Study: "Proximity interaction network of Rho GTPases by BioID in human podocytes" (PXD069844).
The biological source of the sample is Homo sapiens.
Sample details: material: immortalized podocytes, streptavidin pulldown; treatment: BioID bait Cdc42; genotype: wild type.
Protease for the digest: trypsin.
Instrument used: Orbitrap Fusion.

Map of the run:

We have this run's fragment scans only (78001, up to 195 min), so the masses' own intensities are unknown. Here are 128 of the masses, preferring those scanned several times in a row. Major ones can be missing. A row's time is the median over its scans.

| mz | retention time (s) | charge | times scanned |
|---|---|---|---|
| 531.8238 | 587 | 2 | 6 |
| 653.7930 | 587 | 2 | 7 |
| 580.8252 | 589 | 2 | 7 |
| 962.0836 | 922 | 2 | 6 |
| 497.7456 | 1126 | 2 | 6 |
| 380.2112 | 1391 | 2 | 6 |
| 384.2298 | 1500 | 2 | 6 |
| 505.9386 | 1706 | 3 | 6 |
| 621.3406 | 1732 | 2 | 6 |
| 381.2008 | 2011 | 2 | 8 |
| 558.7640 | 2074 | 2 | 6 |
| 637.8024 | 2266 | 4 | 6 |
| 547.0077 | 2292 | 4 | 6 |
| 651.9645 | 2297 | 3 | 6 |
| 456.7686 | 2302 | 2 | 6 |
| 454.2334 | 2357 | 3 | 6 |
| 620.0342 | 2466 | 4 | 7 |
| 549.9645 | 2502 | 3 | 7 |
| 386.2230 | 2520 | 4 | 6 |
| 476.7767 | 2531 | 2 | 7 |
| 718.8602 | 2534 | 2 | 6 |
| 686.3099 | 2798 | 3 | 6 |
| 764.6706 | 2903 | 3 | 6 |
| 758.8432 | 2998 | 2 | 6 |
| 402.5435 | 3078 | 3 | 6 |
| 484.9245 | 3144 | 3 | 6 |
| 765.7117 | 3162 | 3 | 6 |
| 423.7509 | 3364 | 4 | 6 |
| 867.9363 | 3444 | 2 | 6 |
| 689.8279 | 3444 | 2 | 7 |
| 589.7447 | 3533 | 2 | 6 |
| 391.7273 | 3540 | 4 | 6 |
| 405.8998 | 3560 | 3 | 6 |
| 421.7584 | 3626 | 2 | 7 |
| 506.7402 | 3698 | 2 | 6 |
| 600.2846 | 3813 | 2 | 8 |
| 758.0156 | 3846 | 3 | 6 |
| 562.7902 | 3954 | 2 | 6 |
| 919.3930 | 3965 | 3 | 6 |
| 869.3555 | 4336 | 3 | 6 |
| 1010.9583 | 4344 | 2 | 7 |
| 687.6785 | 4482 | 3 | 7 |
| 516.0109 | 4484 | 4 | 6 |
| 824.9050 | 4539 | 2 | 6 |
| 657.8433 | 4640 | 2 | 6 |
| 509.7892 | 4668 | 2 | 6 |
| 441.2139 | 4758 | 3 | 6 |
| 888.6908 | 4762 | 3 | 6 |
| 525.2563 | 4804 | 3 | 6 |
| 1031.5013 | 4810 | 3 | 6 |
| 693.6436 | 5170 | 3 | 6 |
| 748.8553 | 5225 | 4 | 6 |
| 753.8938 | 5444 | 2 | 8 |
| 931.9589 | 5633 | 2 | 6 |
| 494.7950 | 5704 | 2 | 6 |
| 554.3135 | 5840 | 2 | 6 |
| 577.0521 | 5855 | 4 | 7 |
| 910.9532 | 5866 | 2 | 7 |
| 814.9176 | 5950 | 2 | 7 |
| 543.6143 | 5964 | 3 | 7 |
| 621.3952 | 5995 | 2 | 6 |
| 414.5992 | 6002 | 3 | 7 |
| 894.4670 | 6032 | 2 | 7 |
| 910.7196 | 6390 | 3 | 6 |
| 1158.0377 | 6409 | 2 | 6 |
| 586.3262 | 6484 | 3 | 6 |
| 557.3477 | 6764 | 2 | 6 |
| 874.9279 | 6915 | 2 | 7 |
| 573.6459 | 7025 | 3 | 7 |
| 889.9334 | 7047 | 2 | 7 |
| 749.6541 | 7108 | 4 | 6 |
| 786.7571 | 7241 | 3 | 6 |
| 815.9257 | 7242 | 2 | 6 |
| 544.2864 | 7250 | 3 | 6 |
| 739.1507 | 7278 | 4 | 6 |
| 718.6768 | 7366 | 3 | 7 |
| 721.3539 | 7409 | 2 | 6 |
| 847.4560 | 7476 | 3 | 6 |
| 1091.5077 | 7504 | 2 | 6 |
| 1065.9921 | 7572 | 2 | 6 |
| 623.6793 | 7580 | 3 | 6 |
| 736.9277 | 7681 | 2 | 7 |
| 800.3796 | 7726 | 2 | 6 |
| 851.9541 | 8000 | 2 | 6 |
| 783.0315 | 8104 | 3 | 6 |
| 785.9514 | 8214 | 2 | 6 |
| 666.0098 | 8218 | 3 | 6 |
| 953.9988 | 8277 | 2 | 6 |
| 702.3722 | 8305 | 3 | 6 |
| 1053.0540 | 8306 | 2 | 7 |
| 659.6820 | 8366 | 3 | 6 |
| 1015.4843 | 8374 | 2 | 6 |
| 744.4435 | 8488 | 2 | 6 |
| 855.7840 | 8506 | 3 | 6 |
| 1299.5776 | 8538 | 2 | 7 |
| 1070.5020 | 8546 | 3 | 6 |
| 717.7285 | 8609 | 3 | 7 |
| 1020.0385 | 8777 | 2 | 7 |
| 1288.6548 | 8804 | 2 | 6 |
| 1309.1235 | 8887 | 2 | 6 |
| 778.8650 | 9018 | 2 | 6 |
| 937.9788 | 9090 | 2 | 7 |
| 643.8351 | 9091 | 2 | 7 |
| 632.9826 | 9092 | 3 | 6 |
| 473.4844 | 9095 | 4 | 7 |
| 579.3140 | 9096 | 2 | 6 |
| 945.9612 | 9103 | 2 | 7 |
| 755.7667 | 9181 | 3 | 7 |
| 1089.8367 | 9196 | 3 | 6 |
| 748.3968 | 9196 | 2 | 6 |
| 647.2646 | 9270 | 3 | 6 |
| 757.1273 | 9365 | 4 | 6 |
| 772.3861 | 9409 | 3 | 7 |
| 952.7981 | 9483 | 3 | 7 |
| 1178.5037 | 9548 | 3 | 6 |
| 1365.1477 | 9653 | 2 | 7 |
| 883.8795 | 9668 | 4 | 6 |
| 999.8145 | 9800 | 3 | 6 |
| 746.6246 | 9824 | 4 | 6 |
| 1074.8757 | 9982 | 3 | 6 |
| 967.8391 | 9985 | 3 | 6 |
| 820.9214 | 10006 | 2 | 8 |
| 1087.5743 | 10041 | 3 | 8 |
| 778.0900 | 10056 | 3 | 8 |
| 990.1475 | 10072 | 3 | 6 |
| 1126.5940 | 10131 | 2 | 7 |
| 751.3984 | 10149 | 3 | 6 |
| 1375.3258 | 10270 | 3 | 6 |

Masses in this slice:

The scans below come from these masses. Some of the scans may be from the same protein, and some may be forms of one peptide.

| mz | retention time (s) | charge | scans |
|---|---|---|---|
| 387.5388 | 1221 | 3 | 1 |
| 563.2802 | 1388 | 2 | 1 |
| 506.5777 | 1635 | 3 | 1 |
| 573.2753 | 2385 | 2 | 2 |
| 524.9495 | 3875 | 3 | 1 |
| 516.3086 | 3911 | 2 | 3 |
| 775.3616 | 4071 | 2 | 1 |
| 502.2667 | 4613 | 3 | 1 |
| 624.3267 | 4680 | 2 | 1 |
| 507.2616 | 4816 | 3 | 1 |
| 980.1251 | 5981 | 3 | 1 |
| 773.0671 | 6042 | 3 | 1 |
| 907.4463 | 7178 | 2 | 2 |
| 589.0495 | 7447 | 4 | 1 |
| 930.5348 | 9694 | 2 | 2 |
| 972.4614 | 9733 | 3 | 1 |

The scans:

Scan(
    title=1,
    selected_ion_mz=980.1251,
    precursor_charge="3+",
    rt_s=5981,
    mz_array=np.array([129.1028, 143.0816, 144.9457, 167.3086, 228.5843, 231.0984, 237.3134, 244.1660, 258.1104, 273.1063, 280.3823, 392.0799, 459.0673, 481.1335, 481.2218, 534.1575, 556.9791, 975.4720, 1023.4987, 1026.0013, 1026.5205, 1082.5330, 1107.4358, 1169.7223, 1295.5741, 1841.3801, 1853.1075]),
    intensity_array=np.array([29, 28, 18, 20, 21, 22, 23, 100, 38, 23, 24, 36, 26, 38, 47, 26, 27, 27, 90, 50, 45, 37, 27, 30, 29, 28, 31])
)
Explained peaks:
244.1660,y2+ +PK
975.4720,y17++
1026.0013,y18++ +T
1082.5330,y19++ +I
143.0816,b2+ +AA
258.1104,b3+ +D
534.1575,b5+ +C[+58.0055]D
129.1028,y1-H2O+
Best match: AADC[+58.0055]DLQITNAQTKEEYTDDNALIPK
Conf.: good

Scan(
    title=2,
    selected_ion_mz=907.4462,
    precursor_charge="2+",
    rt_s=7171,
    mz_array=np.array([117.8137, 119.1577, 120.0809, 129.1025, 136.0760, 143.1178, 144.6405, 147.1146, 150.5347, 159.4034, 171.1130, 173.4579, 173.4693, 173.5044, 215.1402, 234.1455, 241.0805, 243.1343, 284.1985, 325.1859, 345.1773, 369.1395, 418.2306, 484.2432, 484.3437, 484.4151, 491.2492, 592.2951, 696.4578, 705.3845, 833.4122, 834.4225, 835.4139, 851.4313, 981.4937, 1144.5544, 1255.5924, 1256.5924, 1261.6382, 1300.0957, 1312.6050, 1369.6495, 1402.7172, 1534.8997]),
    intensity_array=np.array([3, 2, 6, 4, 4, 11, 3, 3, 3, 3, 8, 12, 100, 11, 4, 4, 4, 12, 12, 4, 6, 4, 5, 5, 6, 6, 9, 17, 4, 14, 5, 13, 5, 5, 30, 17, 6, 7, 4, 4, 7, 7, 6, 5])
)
Explained peaks:
147.1146,y1+ +K
234.1455,y2+ +S
491.2492,y4+ +QE
592.2951,y5+ +T
705.3845,y6+ +L
834.4225,y7+ +E
981.4937,y8+ +F
1144.5544,y9+ +Y
171.1130,b2+ +GL
284.1985,b3+ +L
833.4122,b7+
129.1025,y1-H2O+
345.1773,y3-H2O+
1255.5924,y10-NH3+
143.1178,a2+
215.1402,internal-LT
243.1343,internal-LE
120.0809,immonium F
136.0760,immonium Y
1256.5924,y10-NH3+ isotope
Best match: GLLEEQYFELTQESK
Conf.: firm

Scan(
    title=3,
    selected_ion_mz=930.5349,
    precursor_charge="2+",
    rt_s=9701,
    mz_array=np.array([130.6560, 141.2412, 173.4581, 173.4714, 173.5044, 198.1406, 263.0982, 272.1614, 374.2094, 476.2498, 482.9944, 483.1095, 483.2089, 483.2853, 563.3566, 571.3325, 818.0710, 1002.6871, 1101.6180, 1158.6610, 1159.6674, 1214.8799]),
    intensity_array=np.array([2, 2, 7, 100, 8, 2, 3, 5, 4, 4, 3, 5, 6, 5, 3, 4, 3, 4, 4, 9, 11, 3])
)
Explained peaks:
563.3566,y5+
1101.6180,y10+
1158.6610,y11+ +G
272.1614,b3+ +TGL
571.3325,b6-H2O+
1159.6674,y11+ isotope
Best match: TGLLGFIGPDNLVFIVGK
Conf.: tentative

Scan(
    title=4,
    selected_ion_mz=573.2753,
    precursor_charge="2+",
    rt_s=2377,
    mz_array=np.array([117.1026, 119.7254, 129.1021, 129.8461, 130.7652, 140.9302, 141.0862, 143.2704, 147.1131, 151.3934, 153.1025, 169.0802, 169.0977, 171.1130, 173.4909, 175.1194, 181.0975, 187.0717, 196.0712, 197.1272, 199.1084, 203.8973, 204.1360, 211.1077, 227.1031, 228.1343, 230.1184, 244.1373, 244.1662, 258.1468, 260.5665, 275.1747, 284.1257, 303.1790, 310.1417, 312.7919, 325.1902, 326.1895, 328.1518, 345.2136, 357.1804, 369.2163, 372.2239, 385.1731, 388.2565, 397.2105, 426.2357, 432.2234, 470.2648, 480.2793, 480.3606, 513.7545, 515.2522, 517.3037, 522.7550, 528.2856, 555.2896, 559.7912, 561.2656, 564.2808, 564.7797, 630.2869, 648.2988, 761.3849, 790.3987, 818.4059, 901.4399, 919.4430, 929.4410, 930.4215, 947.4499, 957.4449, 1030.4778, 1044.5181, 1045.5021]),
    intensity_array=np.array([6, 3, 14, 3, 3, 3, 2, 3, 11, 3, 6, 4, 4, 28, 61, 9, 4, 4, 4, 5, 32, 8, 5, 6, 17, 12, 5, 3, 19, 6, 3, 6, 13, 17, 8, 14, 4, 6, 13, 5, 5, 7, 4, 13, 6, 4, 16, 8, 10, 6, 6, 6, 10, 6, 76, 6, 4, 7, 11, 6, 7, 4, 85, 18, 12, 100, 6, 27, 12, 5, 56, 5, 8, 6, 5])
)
Explained peaks:
175.1194,y1+ +R
303.1790,y2+ +Q
432.2234,y3+ +E
561.2656,y4+ +E
648.2988,y5+ +S
761.3849,y6+ +I
818.4059,y7+ +G
947.4499,y8+ +E
522.7550,y9++ +P
199.1084,b2+ +TP
328.1518,b3+ +E
385.1731,b4+ +G
630.2869,y5-H2O+
929.4410,y8-H2O+
930.4215,y8-NH3+
513.7545,y9-H2O++
181.0975,b2-H2O+
310.1417,b3-H2O+
171.1130,a2+
357.1804,a4+
187.0717,internal-EG
227.1031,internal-PE
258.1468,internal-GIS
284.1257,internal-PEG
397.2105,internal-PEGI
Best match: TPEGISEEQR
Conf.: firm

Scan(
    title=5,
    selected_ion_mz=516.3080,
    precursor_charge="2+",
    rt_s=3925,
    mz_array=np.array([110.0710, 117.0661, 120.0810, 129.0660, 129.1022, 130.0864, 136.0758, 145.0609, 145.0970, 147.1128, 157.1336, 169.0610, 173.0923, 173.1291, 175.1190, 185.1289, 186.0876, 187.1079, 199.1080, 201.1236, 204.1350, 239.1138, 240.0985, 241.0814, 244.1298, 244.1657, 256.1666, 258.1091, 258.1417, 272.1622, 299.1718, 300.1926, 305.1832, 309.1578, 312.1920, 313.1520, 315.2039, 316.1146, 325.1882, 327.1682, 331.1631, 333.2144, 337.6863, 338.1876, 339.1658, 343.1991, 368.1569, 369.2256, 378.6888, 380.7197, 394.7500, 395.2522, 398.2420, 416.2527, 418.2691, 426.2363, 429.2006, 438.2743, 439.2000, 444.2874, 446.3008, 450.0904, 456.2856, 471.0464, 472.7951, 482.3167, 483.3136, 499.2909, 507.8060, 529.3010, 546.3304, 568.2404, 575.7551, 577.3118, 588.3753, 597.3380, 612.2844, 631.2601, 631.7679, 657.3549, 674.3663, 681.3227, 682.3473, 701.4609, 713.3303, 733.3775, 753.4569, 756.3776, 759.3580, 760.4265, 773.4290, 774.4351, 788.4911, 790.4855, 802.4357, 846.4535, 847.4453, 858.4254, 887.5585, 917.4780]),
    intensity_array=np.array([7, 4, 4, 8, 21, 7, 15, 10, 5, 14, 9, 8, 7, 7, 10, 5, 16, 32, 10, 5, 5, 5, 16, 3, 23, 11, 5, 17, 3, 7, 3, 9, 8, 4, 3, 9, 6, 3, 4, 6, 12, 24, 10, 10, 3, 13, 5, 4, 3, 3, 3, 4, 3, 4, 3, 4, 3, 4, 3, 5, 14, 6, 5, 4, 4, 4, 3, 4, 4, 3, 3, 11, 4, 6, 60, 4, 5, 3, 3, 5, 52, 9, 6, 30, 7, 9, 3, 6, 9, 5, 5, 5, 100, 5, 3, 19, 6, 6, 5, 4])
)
Explained peaks:
147.1128,y1+ +K
204.1350,y2+ +G
701.4609,y7+
788.4911,y8+ +S
394.7500,y8++
244.1298,b2+ +KD
331.1631,b3+ +S
129.1022,y1-H2O+
130.0864,y1-NH3+
187.1079,y2-NH3+
300.1926,y3-NH3+
313.1520,b3-H2O+
272.1622,internal-VTA
Best match: KDSVTAILGK
Conf.: fair

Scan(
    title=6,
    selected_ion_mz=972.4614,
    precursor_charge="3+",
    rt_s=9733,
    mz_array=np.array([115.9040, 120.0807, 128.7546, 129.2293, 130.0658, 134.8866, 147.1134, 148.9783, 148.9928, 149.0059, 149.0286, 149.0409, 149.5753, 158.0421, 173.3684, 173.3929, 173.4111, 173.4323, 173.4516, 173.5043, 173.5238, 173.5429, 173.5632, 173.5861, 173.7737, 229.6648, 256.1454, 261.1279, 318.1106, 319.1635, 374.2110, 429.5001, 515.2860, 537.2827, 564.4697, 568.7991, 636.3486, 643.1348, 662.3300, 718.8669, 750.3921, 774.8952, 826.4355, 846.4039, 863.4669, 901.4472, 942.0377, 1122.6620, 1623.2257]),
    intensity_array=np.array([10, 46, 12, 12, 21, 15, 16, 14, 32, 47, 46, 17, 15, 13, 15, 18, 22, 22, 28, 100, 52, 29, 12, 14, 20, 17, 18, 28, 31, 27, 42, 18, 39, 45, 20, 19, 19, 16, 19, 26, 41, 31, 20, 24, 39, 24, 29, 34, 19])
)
Explained peaks:
537.2827,y4+
636.3486,y5+ +V
750.3921,y6+ +N
261.1279,b2+ +M[+15.9949]L
374.2110,b3+ +I
901.4472,b9+
120.0807,immonium F
Best match: M[+15.9949]LIVADGANPWSISSC[+58.0055]DAFLNVFQSR
Conf.: good

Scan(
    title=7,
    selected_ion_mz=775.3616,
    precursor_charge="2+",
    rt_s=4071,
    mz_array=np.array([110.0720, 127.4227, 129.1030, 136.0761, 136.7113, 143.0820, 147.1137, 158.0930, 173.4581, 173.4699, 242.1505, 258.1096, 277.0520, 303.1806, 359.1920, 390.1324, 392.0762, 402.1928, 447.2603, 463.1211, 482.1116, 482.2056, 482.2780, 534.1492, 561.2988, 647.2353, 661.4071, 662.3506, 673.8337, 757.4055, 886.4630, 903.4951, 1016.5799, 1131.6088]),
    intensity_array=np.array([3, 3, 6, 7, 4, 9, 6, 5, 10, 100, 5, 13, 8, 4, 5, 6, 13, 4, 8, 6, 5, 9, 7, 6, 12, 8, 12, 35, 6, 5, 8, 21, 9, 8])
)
Against scan 1, this peptide measures about 1388.64 Da lighter. Recurring here: that scan's b2+, b3+ and b5+.
Explained peaks:
147.1137,y1+ +K
447.2603,y4+ +AQT
561.2988,y5+ +N
662.3506,y6+ +T
903.4951,y8+ +QI
1016.5799,y9+ +L
1131.6088,y10+ +D
143.0820,b2+ +AA
258.1096,b3+ +D
534.1492,b5+ +C[+58.0055]D
647.2353,b6+ +L
129.1030,y1-H2O+
359.1920,y3-NH3+
886.4630,y8-NH3+
242.1505,internal-LQ
277.0520,internal-DC[+58.0055]
390.1324,internal-C[+58.0055]DL
392.0762,internal-DC[+58.0055]D
Best match: AADC[+58.0055]DLQITNAQTK
Conf.: firm

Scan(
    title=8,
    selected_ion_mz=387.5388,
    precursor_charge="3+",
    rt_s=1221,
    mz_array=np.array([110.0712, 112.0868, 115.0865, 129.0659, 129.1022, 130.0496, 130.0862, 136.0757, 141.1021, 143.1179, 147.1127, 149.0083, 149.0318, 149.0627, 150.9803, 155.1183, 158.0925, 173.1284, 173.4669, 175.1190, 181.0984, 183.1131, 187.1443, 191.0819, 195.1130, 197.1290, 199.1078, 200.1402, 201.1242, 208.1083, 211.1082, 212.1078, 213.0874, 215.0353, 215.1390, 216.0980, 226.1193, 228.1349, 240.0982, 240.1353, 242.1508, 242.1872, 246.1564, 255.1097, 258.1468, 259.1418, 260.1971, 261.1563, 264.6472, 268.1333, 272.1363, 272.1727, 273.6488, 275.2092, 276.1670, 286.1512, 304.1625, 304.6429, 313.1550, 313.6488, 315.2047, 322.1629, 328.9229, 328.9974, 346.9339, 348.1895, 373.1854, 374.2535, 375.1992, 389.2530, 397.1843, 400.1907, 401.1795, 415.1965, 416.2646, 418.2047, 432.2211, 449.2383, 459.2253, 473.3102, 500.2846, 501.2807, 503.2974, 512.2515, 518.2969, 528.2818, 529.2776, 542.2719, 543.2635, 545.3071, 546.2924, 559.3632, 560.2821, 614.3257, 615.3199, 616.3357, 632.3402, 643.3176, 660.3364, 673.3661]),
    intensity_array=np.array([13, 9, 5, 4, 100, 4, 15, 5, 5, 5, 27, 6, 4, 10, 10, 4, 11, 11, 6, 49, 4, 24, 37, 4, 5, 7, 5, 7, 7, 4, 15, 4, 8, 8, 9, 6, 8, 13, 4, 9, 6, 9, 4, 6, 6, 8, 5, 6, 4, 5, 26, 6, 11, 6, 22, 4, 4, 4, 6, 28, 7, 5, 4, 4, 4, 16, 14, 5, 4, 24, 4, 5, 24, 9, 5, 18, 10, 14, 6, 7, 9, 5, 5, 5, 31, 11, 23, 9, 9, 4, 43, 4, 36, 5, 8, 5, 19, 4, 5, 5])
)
Explained peaks:
175.1190,y1+ +R
276.1670,y2+ +T
389.2530,y3+ +L
518.2969,y4+ +E
632.3402,y5+ +N
272.1363,b2+ +RD
401.1795,b3+ +E
529.2776,b4+ +K
643.3176,b5+ +N
322.1629,b5++
158.0925,y1-NH3+
259.1418,y2-NH3+
500.2846,y4-H2O+
614.3257,y5-H2O+
615.3199,y5-NH3+
255.1097,b2-NH3+
512.2515,b4-NH3+
313.1550,b5-H2O++
313.6488,b5-NH3++
373.1854,a3+
501.2807,a4+
112.0868,immonium R-NH3
Best match: RDEKNELTR
Conf.: firm

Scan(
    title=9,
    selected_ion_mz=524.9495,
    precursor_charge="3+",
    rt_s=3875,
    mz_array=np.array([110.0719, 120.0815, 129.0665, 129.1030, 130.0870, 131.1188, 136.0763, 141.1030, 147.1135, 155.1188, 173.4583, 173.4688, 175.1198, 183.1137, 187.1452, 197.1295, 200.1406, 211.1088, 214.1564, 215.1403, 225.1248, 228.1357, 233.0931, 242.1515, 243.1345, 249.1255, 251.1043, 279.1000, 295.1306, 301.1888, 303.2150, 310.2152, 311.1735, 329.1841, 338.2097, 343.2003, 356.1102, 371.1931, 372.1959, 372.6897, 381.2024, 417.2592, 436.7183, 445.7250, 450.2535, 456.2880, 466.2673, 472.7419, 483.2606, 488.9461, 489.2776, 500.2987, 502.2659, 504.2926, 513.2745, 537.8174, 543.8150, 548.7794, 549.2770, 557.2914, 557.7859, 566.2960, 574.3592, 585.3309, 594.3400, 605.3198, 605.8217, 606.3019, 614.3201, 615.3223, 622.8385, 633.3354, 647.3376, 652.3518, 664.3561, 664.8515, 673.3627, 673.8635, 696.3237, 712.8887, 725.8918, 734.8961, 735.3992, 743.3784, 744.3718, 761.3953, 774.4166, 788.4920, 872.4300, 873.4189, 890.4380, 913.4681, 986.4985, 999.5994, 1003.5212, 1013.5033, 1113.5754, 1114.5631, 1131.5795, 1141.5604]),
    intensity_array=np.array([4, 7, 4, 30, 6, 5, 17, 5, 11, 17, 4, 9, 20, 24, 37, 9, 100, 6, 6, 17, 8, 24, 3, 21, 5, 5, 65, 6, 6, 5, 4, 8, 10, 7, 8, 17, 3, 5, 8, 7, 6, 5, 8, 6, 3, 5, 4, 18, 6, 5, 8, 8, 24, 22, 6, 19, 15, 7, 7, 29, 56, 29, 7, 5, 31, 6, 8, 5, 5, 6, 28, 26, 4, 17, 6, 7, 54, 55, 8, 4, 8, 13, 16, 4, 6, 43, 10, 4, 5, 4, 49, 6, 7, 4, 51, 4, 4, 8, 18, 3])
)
Explained peaks:
175.1198,y1+ +R
303.2150,y2+ +K
417.2592,y3+ +N
504.2926,y4+ +S
633.3354,y5+ +E
761.3953,y6+ +Q
381.2024,y6++
890.4380,y7+ +E
445.7250,y7++
1003.5212,y8+ +L
502.2659,y8++
1131.5795,y9+ +Q
566.2960,y9++
622.8385,y10++ +L
673.3627,y11++ +T
228.1357,b2+ +NL
329.1841,b3+ +T
615.3223,y5-H2O+
743.3784,y6-H2O+
744.3718,y6-NH3+
372.1959,y6-H2O++
372.6897,y6-NH3++
872.4300,y7-H2O+
873.4189,y7-NH3+
436.7183,y7-H2O++
986.4985,y8-NH3+
1113.5754,y9-H2O+
1114.5631,y9-NH3+
557.2914,y9-H2O++
557.7859,y9-NH3++
614.3201,y10-NH3++
664.3561,y11-H2O++
664.8515,y11-NH3++
211.1088,b2-NH3+
311.1735,b3-H2O+
200.1406,a2+
301.1888,a3+
187.1452,internal-LT-CO
197.1295,internal-LT-H2O
214.1564,internal-LQ-CO
215.1403,internal-LT
225.1248,internal-LE-H2O
242.1515,internal-LQ
243.1345,internal-LE
343.2003,internal-TLQ
371.1931,internal-QLE
456.2880,internal-LTLQ
673.8635,y11++ isotope
Best match: NLTLQLEQESNKR
Conf.: firm

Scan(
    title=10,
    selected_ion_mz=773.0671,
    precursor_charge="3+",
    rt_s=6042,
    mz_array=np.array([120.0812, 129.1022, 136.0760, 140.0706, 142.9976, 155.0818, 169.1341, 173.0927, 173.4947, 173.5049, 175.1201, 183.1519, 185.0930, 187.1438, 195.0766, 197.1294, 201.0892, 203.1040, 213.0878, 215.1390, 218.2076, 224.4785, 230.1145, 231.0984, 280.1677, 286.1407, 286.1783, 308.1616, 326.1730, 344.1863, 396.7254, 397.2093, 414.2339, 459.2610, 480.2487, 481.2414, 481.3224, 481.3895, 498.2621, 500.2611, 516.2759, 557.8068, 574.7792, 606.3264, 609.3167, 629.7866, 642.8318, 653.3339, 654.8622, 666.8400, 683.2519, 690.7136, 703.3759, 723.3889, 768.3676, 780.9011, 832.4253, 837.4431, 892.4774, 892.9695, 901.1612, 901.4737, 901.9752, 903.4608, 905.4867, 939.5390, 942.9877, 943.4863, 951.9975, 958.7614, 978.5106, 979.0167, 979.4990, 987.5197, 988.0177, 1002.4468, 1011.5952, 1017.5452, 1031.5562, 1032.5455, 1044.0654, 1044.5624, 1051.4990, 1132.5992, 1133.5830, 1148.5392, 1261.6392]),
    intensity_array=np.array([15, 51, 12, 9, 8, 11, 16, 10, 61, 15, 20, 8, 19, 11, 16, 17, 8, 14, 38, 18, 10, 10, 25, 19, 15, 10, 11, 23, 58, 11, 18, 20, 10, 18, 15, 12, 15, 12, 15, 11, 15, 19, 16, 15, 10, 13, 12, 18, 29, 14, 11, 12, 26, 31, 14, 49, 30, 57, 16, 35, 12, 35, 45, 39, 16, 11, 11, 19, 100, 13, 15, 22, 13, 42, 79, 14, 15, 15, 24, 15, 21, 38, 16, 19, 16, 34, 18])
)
Explained peaks:
175.1201,y1+ +R
703.3759,y6+
832.4253,y7+ +E
903.4608,y8+ +A
1031.5562,y9+ +K
1132.5992,y10+ +T
1261.6392,y11+ +E
666.8400,y12++ +A
723.3889,y13++ +L
780.9011,y14++ +D
837.4431,y15++ +L
901.4737,y16++ +Q
951.9975,y17++ +T
987.5197,y18++ +A
1044.0654,y19++ +L
231.0984,b2+ +ET
344.1863,b3+ +L
516.2759,b5+ +AT
557.8068,y10-H2O++
892.4774,y16-H2O++
892.9695,y16-NH3++
942.9877,y17-H2O++
943.4863,y17-NH3++
978.5106,y18-H2O++
979.0167,y18-NH3++
213.0878,b2-H2O+
326.1730,b3-H2O+
397.2093,b4-H2O+
498.2621,b5-H2O+
203.1040,a2+
155.0818,internal-AT-H2O
173.0927,internal-AT
187.1438,internal-TL-CO
197.1294,internal-TL-H2O
201.0892,internal-AE
215.1390,internal-TL
230.1145,internal-TQ
286.1783,internal-TLA
414.2339,internal-LATQ
901.9752,y16++ isotope
988.0177,y18++ isotope
1044.5624,y19++ isotope
Best match: ETLATQLDLAETKAESEQLAR
Conf.: firm

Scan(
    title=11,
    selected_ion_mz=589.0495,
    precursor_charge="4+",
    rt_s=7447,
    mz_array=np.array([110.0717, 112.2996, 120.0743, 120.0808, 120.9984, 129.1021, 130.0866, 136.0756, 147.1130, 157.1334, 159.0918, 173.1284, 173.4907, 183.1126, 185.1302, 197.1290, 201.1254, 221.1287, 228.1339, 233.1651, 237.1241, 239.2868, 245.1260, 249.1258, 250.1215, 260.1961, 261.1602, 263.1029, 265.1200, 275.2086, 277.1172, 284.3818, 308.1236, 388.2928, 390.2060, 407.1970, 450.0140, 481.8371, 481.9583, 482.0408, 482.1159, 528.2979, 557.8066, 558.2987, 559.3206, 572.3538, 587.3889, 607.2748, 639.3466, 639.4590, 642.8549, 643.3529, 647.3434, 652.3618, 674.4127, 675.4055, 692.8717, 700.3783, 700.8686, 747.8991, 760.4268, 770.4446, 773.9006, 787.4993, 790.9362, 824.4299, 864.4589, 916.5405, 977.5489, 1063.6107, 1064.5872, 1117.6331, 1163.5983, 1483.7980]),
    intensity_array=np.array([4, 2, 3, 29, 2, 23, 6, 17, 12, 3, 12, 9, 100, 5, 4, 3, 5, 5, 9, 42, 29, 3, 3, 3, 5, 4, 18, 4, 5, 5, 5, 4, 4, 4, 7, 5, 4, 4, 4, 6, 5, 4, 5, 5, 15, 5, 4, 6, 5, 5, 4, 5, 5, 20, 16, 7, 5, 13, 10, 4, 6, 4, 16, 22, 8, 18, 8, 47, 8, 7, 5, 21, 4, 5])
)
Explained peaks:
147.1130,y1+ +K
275.2086,y2+ +K
388.2928,y3+ +L
864.4589,y7+
977.5489,y8+ +I
557.8066,y9++ +H
642.8549,y11++ +GL
700.3783,y12++ +D
773.9006,y13++ +F
824.4299,y14++ +T
228.1339,b2+ +LN
607.2748,b5+ +YDT
129.1021,y1-H2O+
130.0866,y1-NH3+
110.0717,immonium H
120.0808,immonium F
136.0756,immonium Y
643.3529,y11++ isotope
Best match: LNYDTVTFDGLHISLC[+58.0055]DLKK
Conf.: firm

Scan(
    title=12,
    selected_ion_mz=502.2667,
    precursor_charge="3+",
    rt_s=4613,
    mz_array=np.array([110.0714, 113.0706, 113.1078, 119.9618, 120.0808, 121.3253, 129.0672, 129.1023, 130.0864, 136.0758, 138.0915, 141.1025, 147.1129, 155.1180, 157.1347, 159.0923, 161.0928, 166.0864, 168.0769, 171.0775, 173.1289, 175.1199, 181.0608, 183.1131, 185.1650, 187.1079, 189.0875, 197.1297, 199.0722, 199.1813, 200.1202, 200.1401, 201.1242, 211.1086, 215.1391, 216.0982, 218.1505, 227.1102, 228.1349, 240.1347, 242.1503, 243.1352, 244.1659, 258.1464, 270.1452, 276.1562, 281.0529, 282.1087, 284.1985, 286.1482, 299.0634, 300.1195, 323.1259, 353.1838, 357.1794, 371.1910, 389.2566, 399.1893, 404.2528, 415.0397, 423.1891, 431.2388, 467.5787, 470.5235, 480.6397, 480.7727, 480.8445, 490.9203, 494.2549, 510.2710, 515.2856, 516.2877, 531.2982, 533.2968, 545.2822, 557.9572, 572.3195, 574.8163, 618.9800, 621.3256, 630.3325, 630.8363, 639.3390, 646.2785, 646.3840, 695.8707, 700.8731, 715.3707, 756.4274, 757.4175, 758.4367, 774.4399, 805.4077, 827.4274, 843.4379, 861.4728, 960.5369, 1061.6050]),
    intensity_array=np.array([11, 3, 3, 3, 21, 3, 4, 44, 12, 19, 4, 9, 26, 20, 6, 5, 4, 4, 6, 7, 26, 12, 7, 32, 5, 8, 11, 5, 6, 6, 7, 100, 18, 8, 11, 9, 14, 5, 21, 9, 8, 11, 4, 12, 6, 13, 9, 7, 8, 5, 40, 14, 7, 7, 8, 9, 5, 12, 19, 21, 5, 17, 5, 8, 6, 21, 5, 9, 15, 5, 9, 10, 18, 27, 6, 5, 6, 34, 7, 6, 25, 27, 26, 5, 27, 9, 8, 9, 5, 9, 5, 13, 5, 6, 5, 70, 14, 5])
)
Explained peaks:
147.1129,y1+ +K
276.1562,y2+ +E
404.2528,y3+ +K
533.2968,y4+ +E
646.3840,y5+ +I
774.4399,y6+ +Q
861.4728,y7+ +S
431.2388,y7++
960.5369,y8+ +V
480.7727,y8++
1061.6050,y9+ +T
531.2982,y9++
574.8163,y10++ +S
639.3390,y11++ +E
695.8707,y12++ +L
228.1349,b2+ +NL
357.1794,b3+ +E
129.1023,y1-H2O+
130.0864,y1-NH3+
258.1464,y2-H2O+
515.2856,y4-H2O+
756.4274,y6-H2O+
757.4175,y6-NH3+
630.3325,y11-H2O++
211.1086,b2-NH3+
200.1401,a2+
161.0928,internal-ST-CO
171.0775,internal-ST-H2O
173.1289,internal-TV-CO
183.1131,internal-TV-H2O
187.1079,internal-VS
189.0875,internal-ST
201.1242,internal-TV
215.1391,internal-LE-CO
216.0982,internal-SQ
242.1503,internal-QI
243.1352,internal-LE
630.8363,y11-H2O++ isotope
Best match: NLESTVSQIEKEK
Conf.: firm

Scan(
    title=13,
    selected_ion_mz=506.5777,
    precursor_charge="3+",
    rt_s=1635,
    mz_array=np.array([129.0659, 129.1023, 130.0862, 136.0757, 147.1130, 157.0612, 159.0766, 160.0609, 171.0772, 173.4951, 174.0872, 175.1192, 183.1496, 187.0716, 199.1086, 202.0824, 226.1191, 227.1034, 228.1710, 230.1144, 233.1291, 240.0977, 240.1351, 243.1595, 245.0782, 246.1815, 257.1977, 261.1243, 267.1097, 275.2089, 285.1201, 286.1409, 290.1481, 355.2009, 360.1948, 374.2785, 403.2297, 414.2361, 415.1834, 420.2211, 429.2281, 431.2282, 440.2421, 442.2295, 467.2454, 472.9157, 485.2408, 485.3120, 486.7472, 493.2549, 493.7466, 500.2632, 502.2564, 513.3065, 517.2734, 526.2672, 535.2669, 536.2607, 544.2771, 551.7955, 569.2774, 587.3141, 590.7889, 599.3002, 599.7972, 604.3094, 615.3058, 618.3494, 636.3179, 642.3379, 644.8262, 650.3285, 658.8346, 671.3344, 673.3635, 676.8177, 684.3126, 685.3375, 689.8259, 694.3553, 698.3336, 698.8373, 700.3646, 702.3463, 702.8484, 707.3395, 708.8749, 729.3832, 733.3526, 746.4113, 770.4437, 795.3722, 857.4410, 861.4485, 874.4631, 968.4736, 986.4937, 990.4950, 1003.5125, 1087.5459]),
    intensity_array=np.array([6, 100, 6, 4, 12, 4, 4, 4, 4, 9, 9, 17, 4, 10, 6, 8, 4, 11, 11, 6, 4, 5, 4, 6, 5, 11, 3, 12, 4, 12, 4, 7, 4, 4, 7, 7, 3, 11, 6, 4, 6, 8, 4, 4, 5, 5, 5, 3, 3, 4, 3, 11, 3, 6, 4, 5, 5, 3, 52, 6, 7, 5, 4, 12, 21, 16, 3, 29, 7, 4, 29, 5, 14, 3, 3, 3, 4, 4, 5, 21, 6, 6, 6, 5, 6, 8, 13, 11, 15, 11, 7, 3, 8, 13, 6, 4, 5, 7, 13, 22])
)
Explained peaks:
175.1192,y1+ +R
290.1481,y2+ +D
403.2297,y3+ +L
517.2734,y4+ +N
604.3094,y5+ +S
733.3526,y6+ +E
861.4485,y7+ +K
431.2282,y7++
990.4950,y8+ +E
1087.5459,y9+ +P
544.2771,y9++
658.8346,y11++ +TQ
702.3463,y12++ +S
202.0824,b2+ +NS
486.7472,y8-H2O++
535.2669,y9-H2O++
599.3002,y10-H2O++
599.7972,y10-NH3++
285.1201,b3-H2O+
174.0872,a2+
355.2009,internal-PEK
702.8484,y12++ isotope
Best match: NSTQPEKESNLDR
Conf.: firm

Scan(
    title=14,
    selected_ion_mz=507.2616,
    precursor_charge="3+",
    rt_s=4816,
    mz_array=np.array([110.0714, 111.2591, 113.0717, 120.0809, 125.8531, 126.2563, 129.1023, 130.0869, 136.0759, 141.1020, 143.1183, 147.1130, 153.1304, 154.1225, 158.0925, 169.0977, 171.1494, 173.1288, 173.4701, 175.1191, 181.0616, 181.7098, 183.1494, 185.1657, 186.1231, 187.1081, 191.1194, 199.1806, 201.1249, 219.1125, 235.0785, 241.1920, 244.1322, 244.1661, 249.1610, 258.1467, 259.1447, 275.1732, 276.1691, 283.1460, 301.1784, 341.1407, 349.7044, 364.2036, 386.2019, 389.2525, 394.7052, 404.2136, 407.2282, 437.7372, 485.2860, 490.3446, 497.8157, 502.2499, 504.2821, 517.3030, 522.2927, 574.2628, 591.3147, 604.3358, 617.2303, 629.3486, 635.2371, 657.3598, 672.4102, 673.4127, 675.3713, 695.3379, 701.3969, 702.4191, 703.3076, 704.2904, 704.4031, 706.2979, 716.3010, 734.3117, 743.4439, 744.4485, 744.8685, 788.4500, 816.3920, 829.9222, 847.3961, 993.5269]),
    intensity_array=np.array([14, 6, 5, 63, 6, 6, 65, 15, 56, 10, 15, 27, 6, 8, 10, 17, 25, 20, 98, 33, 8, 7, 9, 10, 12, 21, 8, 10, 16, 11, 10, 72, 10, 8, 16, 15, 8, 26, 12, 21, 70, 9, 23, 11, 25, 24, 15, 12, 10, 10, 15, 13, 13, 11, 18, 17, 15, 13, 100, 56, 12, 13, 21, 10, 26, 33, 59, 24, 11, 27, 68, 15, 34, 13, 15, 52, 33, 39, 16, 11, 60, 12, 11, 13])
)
Explained peaks:
175.1191,y1+ +R
276.1691,y2+ +T
389.2525,y3+ +L
504.2821,y4+ +D
591.3147,y5+ +S
704.4031,y6+ +L
574.2628,b5+
703.3076,b6+ +E
816.3920,b7+ +L
158.0925,y1-NH3+
259.1447,y2-NH3+
186.1231,y3-H2O++
244.1322,y4-NH3++
Best match: STRNDELLSDLTR
Conf.: firm
Another precursor seems to contribute: C[+58.0055]TDKEVLASLEQK, charge 3, m/z 507.92; its peaks: y1+ 147.1130, y2+ 275.1732, y4+ 517.3030, y5+ 604.3358, b5+ 635.2371, y6+ 675.3713, b6+ 734.3117, b7+ 847.3961

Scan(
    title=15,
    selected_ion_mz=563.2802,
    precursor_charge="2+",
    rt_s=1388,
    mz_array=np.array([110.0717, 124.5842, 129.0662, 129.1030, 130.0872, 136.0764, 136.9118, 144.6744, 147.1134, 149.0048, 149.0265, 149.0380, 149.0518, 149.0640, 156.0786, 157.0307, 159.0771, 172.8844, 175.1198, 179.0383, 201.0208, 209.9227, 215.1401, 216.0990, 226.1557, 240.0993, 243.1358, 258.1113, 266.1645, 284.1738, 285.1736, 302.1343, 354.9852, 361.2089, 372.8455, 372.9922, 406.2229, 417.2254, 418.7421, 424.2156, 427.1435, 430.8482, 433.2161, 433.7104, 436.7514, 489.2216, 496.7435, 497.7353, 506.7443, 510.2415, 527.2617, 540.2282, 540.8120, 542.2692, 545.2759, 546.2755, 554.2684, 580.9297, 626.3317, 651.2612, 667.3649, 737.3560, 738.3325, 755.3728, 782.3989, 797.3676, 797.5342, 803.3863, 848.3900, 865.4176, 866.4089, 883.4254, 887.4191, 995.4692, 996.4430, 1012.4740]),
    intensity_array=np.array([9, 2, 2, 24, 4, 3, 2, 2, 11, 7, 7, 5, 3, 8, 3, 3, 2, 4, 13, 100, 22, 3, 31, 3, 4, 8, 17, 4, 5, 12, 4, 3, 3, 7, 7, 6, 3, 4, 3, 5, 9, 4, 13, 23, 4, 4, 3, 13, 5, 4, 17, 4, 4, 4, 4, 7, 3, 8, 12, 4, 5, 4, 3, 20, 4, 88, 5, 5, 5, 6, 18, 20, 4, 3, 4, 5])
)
Explained peaks:
147.1134,y1+ +K
284.1738,y2+ +H
527.2617,y4+ +NE
626.3317,y5+ +V
755.3728,y6+ +E
883.4254,y7+ +Q
1012.4740,y8+ +E
506.7443,y8++
243.1358,b2+ +LE
129.1030,y1-H2O+
130.0872,y1-NH3+
266.1645,y2-H2O+
510.2415,y4-NH3+
737.3560,y6-H2O+
865.4176,y7-H2O+
866.4089,y7-NH3+
433.2161,y7-H2O++
433.7104,y7-NH3++
497.7353,y8-H2O++
215.1401,a2+
110.0717,immonium H
Best match: LEQEVNEHK
Conf.: firm

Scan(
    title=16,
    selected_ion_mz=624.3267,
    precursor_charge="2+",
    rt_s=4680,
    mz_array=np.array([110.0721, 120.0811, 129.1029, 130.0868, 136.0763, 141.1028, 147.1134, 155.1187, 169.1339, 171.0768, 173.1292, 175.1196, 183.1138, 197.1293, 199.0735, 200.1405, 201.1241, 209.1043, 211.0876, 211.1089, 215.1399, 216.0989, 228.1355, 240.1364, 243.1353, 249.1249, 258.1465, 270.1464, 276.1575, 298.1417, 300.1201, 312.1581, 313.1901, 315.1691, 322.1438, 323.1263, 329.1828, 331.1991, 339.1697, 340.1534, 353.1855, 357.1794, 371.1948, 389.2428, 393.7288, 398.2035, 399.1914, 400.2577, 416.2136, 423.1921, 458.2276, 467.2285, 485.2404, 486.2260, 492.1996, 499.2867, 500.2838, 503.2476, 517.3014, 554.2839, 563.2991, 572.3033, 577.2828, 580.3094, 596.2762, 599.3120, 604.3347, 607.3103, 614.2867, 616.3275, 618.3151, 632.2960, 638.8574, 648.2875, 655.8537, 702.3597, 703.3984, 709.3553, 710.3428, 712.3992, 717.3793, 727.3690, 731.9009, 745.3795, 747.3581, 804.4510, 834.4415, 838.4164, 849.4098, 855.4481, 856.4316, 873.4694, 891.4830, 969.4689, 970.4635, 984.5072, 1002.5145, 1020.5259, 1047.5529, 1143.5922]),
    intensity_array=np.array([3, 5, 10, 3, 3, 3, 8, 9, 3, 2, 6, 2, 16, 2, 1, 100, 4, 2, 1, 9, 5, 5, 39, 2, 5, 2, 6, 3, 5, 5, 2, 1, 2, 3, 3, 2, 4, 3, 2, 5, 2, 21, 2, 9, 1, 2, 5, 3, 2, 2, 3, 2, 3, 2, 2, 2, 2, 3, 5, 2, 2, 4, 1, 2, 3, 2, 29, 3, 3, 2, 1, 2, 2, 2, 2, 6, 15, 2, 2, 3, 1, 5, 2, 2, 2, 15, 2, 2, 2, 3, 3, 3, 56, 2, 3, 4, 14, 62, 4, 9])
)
Compared with scan 12, the neutral mass is about 257.14 Da lighter. Recurring here: that scan's b2+, b3+, y1+ and y2+. Shifted by that mass: that scan's y5+ to 389.2428 (y3+ here), y6+ to 517.3014 (y4+ here), y7+ to 604.3347 (y5+ here), y8+ to 703.3984 (y6+ here), y9+ to 804.4510 (y7+ here).
Explained peaks:
147.1134,y1+ +K
276.1575,y2+ +E
389.2428,y3+ +I
517.3014,y4+ +Q
604.3347,y5+ +S
703.3984,y6+ +V
804.4510,y7+ +T
891.4830,y8+ +S
1020.5259,y9+ +E
228.1355,b2+ +NL
357.1794,b3+ +E
129.1029,y1-H2O+
130.0868,y1-NH3+
258.1465,y2-H2O+
499.2867,y4-H2O+
873.4694,y8-H2O+
1002.5145,y9-H2O+
211.1089,b2-NH3+
339.1697,b3-H2O+
340.1534,b3-NH3+
200.1405,a2+
329.1828,a3+
173.1292,internal-TV-CO
183.1138,internal-TV-H2O
201.1241,internal-TV
215.1399,internal-LE-CO
216.0989,internal-SQ
243.1353,internal-LE
315.1691,internal-VSQ
353.1855,internal-QIE-H2O
371.1948,internal-QIE
416.2136,internal-TVSQ
458.2276,internal-SQIE
Best match: NLESTVSQIEK
Conf.: firm

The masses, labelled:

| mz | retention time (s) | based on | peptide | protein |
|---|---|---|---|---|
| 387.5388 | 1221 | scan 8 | RDEKNELTR | RBBP6 |
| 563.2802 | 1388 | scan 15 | LEQEVNEHK | ROCK1 |
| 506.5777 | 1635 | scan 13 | NSTQPEKESNLDR | RBBP6 |
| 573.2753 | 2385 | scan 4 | TPEGISEEQR | PHLDB2 |
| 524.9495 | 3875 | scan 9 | NLTLQLEQESNKR | ROCK1 |
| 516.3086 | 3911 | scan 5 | KDSVTAILGK (uncertain) | KIAA1549L, if the peptide is right |
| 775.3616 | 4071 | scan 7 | AADC[+58.0055]DLQITNAQTK | RBBP6 |
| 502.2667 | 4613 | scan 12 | NLESTVSQIEKEK | ROCK1 |
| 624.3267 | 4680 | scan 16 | NLESTVSQIEK | ROCK1 |
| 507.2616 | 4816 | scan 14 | STRNDELLSDLTR | PHLDB2 |
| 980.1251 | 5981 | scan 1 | AADC[+58.0055]DLQITNAQTKEEYTDDNALIPK | RBBP6 |
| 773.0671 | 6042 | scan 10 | ETLATQLDLAETKAESEQLAR | ROCK1 |
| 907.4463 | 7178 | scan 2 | GLLEEQYFELTQESK | ROCK1 |
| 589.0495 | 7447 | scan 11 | LNYDTVTFDGLHISLC[+58.0055]DLKK | RBBP6 |
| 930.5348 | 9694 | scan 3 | TGLLGFIGPDNLVFIVGK (uncertain) | DIP2A, if the peptide is right |
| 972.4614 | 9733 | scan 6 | M[+15.9949]LIVADGANPWSISSC[+58.0055]DAFLNVFQSR | DIP2A |

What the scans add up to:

- Scans 1, 7, 8, 11 and 13: 5 peptides of E3 ubiquitin-protein ligase RBBP6 (RBBP6, Q7Z6E9). These scans cover residues 12-31, 41-66, 1421-1433 and 1488-1496 of its 1792 residues.
- Scans 2, 9, 10, 12, 15 and 16: 6 peptides of Rho-associated protein kinase 1 (ROCK1, Q13464). These scans cover residues 476-488, 684-692, 771-783 and 886-921 of its 1354 residues.
- Scans 4 and 14: 2 peptides of Pleckstrin homology-like domain family B member 2 (PHLDB2, Q86SQ0). These scans cover residues 537-549 and 574-583 of its 1253 residues.